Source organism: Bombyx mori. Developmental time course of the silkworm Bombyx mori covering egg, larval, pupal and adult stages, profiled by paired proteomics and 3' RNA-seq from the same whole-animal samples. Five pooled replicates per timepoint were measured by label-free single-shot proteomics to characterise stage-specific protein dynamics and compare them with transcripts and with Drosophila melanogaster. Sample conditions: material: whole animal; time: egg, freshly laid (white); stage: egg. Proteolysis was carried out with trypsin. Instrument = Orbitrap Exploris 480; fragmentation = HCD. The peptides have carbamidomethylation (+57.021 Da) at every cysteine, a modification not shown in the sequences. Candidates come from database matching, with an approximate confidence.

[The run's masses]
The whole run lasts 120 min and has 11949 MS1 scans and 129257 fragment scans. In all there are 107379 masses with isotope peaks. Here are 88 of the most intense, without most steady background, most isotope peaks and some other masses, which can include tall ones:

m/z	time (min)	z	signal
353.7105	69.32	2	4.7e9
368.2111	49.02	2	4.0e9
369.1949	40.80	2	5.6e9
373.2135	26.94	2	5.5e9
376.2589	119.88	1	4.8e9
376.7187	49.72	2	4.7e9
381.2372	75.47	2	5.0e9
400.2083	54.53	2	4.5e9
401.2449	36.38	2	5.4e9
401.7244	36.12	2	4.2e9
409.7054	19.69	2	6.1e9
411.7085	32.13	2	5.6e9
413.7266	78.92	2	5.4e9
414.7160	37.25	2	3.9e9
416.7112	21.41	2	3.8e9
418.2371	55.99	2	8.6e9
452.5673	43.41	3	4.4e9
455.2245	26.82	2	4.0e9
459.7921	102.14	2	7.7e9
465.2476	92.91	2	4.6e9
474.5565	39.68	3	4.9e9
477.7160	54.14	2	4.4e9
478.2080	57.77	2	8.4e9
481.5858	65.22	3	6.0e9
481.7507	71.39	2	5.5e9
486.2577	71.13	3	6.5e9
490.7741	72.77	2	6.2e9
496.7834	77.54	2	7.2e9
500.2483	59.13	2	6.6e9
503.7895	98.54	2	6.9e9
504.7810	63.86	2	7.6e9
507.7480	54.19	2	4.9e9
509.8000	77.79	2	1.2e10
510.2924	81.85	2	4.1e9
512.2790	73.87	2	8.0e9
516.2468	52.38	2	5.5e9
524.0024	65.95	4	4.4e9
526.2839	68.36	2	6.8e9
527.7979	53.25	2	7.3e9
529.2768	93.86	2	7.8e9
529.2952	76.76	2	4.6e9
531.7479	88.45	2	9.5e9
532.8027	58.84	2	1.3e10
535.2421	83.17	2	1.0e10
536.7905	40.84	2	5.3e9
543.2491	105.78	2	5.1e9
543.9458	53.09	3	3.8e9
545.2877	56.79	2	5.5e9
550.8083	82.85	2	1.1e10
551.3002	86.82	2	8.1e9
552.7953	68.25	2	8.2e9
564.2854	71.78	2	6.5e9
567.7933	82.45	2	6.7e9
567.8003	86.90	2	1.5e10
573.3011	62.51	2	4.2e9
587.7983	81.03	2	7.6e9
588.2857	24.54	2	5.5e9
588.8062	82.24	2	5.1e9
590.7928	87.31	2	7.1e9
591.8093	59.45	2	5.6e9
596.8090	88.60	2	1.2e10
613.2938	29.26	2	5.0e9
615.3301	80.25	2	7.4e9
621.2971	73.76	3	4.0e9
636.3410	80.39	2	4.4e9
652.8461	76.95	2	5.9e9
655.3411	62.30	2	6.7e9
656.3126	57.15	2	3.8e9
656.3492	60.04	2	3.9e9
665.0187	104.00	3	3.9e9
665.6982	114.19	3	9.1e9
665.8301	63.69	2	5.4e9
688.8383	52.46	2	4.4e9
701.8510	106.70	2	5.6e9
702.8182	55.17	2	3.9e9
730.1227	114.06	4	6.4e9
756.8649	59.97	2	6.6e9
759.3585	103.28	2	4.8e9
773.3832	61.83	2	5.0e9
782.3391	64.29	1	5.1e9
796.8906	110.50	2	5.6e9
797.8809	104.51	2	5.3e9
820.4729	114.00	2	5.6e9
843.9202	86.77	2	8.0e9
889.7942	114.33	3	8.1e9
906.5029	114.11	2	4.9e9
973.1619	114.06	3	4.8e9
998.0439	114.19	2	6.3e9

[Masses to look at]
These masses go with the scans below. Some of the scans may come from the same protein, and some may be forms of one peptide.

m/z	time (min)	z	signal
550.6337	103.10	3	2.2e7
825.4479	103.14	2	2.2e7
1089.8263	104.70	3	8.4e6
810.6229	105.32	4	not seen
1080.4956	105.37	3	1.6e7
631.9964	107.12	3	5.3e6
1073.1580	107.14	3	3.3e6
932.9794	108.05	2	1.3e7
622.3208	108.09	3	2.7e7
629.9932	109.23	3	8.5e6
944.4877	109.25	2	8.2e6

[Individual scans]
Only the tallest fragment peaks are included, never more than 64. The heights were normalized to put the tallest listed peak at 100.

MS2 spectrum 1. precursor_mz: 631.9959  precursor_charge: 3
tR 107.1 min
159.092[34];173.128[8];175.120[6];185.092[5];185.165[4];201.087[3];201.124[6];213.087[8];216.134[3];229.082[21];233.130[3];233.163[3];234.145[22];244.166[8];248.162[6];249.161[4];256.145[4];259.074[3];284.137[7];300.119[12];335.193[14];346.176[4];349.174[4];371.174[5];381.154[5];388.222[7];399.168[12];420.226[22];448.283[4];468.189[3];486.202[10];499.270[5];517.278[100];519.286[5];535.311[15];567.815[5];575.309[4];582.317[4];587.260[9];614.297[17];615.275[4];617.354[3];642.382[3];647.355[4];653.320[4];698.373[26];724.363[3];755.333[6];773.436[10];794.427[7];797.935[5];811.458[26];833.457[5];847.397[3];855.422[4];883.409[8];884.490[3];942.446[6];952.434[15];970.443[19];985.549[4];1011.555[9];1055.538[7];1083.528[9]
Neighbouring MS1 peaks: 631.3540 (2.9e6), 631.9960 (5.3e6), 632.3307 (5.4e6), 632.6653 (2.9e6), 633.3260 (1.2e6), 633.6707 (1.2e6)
Suggested sequence: [Formyl]-AEAMRPAQSILYSLSTK
Conf.: very likely, 85%
Alternatives: none in contention
Protein: a variant or close relative of Vitellogenin (VG, Q27309)
Fragment ions: 248.162 y2, 335.193 y3, 535.311 y5, 698.373 y6, 811.458 y7, 797.935 y14²⁺, 833.457 y15²⁺, 229.082 b2, 300.119 b3, 587.260 b5, 883.409 b8, 970.443 b9, 1083.528 b10, 794.427 y7-NH3, 952.434 b9-H2O, 201.087 a2, 942.446 a9, 1055.538 a10

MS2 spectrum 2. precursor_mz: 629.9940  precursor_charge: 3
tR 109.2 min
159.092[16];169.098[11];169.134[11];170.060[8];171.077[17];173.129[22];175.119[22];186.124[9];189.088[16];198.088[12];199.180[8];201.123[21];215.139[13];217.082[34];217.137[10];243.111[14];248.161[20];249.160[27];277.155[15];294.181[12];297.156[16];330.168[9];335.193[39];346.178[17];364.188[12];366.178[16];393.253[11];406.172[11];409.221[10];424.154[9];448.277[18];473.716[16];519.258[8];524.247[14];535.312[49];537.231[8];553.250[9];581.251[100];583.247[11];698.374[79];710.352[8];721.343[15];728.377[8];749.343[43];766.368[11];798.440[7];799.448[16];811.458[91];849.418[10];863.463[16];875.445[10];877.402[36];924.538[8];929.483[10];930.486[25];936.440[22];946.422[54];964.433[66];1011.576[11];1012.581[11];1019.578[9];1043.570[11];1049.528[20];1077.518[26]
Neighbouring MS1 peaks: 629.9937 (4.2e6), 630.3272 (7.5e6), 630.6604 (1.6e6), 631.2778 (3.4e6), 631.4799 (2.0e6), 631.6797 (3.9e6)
Compared with scan 1, this peptide measures about 6.01 Da lighter. The peaks in common include that scan's y2, y3, y5, y6 and y7. Moved by the same mass: that scan's b5 to 581.251, b8 to 877.402, b9 to 964.433, b10 to 1077.518.
Suggested sequence: AEAMRPAQSILYSLSTK with a sodium ion in place of a proton (+21.982 Da) (unlocalised)
Conf.: very likely, 90%
Alternatives: none in contention
Protein: a variant or close relative of Vitellogenin (VG, Q27309)
Fragment ions: 248.161 y2, 335.193 y3, 448.277 y4, 535.312 y5, 698.374 y6, 811.458 y7, 924.538 y8, 1011.576 y9, 581.251 b5, 749.343 b7, 877.402 b8, 964.433 b9, 1077.518 b10, 946.422 b9-H2O, 473.716 b9-H2O²⁺, 721.343 a7, 936.440 a9, 169.098 internal-PA, 171.077 internal-ST-H2O, 173.129 internal-SI-CO, 189.088 internal-ST, 201.123 internal-SI, 249.160 internal-LY-CO, 277.155 internal-LY, 297.156 internal-PAQ, 346.178 internal-LYS-H2O, 364.188 internal-LYS, 1012.581 y9 isotope

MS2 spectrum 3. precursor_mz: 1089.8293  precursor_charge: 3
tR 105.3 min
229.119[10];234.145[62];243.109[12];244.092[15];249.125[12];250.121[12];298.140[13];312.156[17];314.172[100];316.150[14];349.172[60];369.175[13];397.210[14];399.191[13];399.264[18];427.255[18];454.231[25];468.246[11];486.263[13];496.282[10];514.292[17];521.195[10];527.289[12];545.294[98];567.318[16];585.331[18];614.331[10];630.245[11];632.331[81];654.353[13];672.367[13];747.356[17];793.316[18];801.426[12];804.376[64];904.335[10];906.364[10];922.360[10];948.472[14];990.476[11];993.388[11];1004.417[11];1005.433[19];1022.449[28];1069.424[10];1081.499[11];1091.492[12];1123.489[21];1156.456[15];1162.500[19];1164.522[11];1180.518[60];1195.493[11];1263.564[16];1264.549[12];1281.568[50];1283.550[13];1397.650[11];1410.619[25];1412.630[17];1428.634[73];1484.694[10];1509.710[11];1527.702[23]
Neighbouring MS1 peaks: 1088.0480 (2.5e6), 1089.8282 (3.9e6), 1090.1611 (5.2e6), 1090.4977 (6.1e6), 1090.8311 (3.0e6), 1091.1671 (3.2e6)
Suggested sequence: VVDLSASFEGSQDQNYVFTGTW[Dioxidation]GDSPVDSK
Conf.: very likely, 90%
Alternatives: none in contention
Protein: a variant or close relative of Vitellogenin (VG, Q27309)
Fragment ions: 234.145 y2, 349.172 y3, 545.294 y5, 632.331 y6, 747.356 y7, 804.376 y8, 1022.449 y9, 1123.489 y10, 1180.518 y11, 1281.568 y12, 1428.634 y13, 1527.702 y14, 314.172 b3, 427.255 b4, 514.292 b5, 585.331 b6, 672.367 b7, 948.472 b9, 527.289 y5-H2O, 1005.433 y9-NH3, 1162.500 y11-H2O, 1263.564 y12-H2O, 1264.549 y12-NH3, 1410.619 y13-H2O, 1509.710 y14-H2O, 496.282 b5-H2O, 567.318 b6-H2O, 654.353 b7-H2O, 801.426 b8-H2O, 399.264 a4, 229.119 internal-DL, 243.109 internal-QN, 244.092 internal-QD, 249.125 internal-FT, 298.140 internal-DLS-H2O, 312.156 internal-PVD, 316.150 internal-DLS, 399.191 internal-DSPV

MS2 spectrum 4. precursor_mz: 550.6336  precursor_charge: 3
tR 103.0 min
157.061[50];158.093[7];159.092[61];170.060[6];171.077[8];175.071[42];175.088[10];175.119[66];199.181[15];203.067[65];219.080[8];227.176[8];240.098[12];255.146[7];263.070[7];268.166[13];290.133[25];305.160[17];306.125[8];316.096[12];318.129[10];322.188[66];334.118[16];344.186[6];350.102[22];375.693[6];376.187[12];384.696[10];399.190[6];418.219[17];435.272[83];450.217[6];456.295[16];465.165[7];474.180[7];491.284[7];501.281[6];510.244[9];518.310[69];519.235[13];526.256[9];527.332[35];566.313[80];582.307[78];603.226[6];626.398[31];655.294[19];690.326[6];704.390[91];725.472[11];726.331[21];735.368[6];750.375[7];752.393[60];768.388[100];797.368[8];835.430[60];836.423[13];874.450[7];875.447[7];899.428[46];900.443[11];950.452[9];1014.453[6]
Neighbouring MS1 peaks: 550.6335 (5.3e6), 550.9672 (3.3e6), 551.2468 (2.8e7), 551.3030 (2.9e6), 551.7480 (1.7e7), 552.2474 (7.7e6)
Suggested sequence: [Delta:H(2)C(2)]-IQEEEAAQVVAALPR
Conf.: very likely, 90%
Alternatives: none in contention
Protein: a variant or close relative of Vitellogenin (VG, Q27309)
Fragment ions: 175.119 y1, 456.295 y4, 527.332 y5, 626.398 y6, 725.472 y7, 268.166 b2, 526.256 b4, 655.294 b5, 726.331 b6, 797.368 b7, 158.093 y1-NH3, 255.146 y2-NH3

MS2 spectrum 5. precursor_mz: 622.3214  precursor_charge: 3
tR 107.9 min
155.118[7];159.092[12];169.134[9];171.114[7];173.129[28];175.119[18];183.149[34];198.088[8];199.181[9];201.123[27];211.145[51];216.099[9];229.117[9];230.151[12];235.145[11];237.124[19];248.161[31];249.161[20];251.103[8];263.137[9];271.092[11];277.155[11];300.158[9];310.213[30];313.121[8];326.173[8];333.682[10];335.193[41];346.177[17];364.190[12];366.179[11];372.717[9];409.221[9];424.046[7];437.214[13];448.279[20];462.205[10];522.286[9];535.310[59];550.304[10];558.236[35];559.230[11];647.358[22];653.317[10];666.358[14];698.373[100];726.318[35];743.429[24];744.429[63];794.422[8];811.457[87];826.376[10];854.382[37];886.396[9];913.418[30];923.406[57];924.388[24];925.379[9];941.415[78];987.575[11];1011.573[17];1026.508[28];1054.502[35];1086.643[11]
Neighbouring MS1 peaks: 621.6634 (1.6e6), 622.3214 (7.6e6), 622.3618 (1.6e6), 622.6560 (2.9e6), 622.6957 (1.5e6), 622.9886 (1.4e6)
Suggested sequence: no confident match

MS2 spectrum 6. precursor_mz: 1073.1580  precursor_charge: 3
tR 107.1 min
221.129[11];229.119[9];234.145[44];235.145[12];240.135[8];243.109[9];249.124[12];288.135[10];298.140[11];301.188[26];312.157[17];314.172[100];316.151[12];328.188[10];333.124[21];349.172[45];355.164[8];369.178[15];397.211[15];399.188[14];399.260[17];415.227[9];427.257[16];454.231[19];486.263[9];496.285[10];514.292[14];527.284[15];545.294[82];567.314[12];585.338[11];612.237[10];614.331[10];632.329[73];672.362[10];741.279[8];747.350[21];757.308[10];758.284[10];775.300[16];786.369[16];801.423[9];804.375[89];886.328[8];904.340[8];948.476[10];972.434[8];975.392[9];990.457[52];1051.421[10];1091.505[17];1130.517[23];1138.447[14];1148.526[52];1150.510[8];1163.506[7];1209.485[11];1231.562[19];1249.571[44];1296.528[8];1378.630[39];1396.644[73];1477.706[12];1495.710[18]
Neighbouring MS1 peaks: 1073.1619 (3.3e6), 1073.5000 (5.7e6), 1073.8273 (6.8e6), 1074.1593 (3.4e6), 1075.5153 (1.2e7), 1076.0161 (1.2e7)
Suggested sequence: no peptide assigned

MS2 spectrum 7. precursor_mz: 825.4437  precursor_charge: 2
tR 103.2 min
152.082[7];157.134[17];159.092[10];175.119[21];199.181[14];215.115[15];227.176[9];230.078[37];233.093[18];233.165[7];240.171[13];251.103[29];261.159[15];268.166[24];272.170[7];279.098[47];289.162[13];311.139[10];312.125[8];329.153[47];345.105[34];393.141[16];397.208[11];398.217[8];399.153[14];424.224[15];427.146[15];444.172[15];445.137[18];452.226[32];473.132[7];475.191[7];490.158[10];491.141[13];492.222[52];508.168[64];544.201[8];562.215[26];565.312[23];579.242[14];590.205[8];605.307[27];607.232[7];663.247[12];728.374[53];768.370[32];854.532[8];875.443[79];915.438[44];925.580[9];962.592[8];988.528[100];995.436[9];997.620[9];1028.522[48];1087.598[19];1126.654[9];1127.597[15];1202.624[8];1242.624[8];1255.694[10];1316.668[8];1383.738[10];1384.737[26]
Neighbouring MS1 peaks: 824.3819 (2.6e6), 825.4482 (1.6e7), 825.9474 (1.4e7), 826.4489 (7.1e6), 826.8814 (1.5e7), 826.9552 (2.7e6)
Suggested sequence: not identified

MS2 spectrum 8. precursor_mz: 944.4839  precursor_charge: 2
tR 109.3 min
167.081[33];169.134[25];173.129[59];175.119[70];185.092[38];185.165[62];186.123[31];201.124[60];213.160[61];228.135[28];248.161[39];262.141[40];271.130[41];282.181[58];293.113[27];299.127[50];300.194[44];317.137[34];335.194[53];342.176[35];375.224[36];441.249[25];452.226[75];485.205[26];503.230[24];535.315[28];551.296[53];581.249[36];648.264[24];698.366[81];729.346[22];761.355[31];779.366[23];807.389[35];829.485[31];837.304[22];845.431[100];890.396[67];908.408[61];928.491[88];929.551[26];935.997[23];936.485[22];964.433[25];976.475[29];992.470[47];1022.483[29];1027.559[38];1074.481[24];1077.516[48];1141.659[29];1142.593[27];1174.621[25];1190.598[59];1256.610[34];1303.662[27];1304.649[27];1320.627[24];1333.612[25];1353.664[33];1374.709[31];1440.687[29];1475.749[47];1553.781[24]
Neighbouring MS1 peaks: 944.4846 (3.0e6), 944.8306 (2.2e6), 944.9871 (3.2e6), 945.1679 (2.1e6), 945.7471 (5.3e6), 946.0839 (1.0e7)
Same neutral mass as scan 2, at another charge and at about the same time. Shared peaks include scan 2's b5, b9, b10, y2, y3, y5 and y6.
Suggested sequence: AEAMRPAQSILYSLSTK with a sodium ion in place of a proton (+21.982 Da) (unlocalised)
Conf.: very likely, 90%
Alternatives: none in contention
Protein: a variant or close relative of Vitellogenin (VG, Q27309)
Fragment ions: 248.161 y2, 335.194 y3, 535.315 y5, 698.366 y6, 581.249 b5, 964.433 b9, 1077.516 b10, 1190.598 b11, 1353.664 b12, 1440.687 b13, 1553.781 b14

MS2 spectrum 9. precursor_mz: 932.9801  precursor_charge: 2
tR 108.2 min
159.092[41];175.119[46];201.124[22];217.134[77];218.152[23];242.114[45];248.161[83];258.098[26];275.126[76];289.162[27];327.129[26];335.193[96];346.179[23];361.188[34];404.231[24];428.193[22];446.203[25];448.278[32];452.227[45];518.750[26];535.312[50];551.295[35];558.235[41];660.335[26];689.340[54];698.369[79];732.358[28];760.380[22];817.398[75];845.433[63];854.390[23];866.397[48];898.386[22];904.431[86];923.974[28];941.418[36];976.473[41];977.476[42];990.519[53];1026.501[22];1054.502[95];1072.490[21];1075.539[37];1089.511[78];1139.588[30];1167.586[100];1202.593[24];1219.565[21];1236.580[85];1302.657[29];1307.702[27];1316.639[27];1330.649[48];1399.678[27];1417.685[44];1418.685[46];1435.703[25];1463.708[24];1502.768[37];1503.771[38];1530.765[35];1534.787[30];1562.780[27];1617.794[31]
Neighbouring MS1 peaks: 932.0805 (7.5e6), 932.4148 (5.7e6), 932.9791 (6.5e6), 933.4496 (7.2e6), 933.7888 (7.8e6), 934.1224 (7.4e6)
Suggested sequence: AEAM[Oxidation]RPAQ[Ammonia-loss]SILYSLSTK
Conf.: toss-up, 40%
Alternatives: none in contention
Protein: a variant or close relative of Vitellogenin (VG, Q27309), if the peptide is right
Fragment ions: 248.161 y2, 335.193 y3, 448.278 y4, 535.312 y5, 698.369 y6, 854.390 b8, 941.418 b9, 1054.502 b10, 1167.586 b11, 1330.649 b12, 1417.685 b13, 1530.765 b14, 1617.794 b15, 558.235 b5-NH3, 518.750 b10-H2O²⁺, 1399.678 b13-H2O, 1026.501 a10, 1139.588 a11, 1302.657 a12, 1502.768 a14, 923.974 precursor-H2O²⁺, 1418.685 b13 isotope, 1503.771 a14 isotope

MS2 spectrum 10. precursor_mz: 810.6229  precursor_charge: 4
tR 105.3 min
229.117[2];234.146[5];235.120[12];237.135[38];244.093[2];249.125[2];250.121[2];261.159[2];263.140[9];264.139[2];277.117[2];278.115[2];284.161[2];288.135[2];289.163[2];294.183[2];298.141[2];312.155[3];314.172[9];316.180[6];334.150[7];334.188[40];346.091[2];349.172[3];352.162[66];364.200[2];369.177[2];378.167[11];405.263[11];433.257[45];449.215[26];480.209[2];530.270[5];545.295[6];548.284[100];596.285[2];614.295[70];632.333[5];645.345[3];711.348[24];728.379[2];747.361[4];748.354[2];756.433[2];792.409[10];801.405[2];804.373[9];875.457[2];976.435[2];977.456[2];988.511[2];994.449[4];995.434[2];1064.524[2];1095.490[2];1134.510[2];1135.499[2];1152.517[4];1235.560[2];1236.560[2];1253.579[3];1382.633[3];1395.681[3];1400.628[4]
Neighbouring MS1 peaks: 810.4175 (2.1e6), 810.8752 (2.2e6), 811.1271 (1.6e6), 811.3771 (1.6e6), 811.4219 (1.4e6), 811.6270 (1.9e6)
Suggested sequence: VVDLSASFEGSQDQNYVFTGTW[Trp->Kynurenin]GDSPVDSK
Conf.: toss-up, 40%
Alternatives: none in contention
Protein: a variant or close relative of Vitellogenin (VG, Q27309), if the peptide is right
Fragment ions: 234.146 y2, 349.172 y3, 545.295 y5, 632.333 y6, 747.361 y7, 804.373 y8, 994.449 y9, 1095.490 y10, 1152.517 y11, 1253.579 y12, 1400.628 y13, 314.172 b3, 976.435 y9-H2O, 1134.510 y11-H2O, 1135.499 y11-NH3, 1235.560 y12-H2O, 1236.560 y12-NH3, 1382.633 y13-H2O, 801.405 b8-H2O

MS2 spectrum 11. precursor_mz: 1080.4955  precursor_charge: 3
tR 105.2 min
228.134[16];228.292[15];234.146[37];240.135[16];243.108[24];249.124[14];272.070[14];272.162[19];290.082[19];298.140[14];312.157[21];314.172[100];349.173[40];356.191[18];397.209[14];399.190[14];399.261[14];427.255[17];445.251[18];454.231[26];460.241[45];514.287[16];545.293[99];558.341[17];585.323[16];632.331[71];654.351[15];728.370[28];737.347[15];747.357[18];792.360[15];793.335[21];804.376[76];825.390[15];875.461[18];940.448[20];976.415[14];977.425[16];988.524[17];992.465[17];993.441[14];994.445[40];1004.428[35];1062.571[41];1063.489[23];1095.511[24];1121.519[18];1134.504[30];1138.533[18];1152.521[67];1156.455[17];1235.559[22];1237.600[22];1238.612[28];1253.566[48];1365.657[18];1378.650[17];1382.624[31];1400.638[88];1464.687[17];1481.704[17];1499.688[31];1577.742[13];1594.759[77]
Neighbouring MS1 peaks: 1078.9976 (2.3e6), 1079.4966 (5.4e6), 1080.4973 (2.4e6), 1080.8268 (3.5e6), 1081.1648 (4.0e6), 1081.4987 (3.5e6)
Against scan 3, the neutral mass is about 28.00 Da lighter. Recurring here: that scan's b5, b6, y2, y3, y5, y6, y7 and y8. Shifted by that mass: scan 3's y9 to 994.445, y10 to 1095.511, y11 to 1152.521, y12 to 1253.566, y13 to 1400.638.
Suggested sequence: VVDLSASFEGSQDQNYVFTGTW[Trp->Kynurenin]GDSPVDSK
Conf.: very likely, 90%
Alternatives: none in contention
Protein: a variant or close relative of Vitellogenin (VG, Q27309)
Fragment ions: 234.146 y2, 349.173 y3, 545.293 y5, 632.331 y6, 747.357 y7, 804.376 y8, 994.445 y9, 1095.511 y10, 1152.521 y11, 1253.566 y12, 1400.638 y13, 1499.688 y14, 314.172 b3, 427.255 b4, 514.287 b5, 585.323 b6, 977.425 y9-NH3, 1134.504 y11-H2O, 1235.559 y12-H2O, 1382.624 y13-H2O, 1481.704 y14-H2O, 654.351 b7-H2O, 399.261 a4, 243.108 internal-QN, 249.124 internal-FT, 272.162 internal-LSA, 312.157 internal-PVD, 399.190 internal-DSPV

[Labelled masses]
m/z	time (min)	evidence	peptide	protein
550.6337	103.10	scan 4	[Delta:H(2)C(2)]-IQEEEAAQVVAALPR	a variant or close relative of VG
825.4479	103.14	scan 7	no label	-
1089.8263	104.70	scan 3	VVDLSASFEGSQDQNYVFTGTW[Dioxidation]GDSPVDSK	a variant or close relative of VG
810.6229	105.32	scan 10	VVDLSASFEGSQDQNYVFTGTW[Trp->Kynurenin]GDSPVDSK (only a guess)	a variant or close relative of VG, if the peptide is right
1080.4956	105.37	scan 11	VVDLSASFEGSQDQNYVFTGTW[Trp->Kynurenin]GDSPVDSK	a variant or close relative of VG
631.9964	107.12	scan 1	[Formyl]-AEAMRPAQSILYSLSTK	a variant or close relative of VG
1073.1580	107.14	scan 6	no label	-
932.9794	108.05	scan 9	AEAM[Oxidation]RPAQ[Ammonia-loss]SILYSLSTK (only a guess)	a variant or close relative of VG, if the peptide is right
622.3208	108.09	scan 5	no label	-
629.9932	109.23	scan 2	AEAMRPAQSILYSLSTK with a sodium ion in place of a proton (+21.982 Da) (unlocalised)	a variant or close relative of VG
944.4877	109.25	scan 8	AEAMRPAQSILYSLSTK with a sodium ion in place of a proton (+21.982 Da) (unlocalised)	a variant or close relative of VG

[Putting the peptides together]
- Scans 1, 2, 3, 4, 8 and 11: 3 peptides of Vitellogenin (VG, Q27309) or of its close relatives. Scans 9 and 10 may belong here too.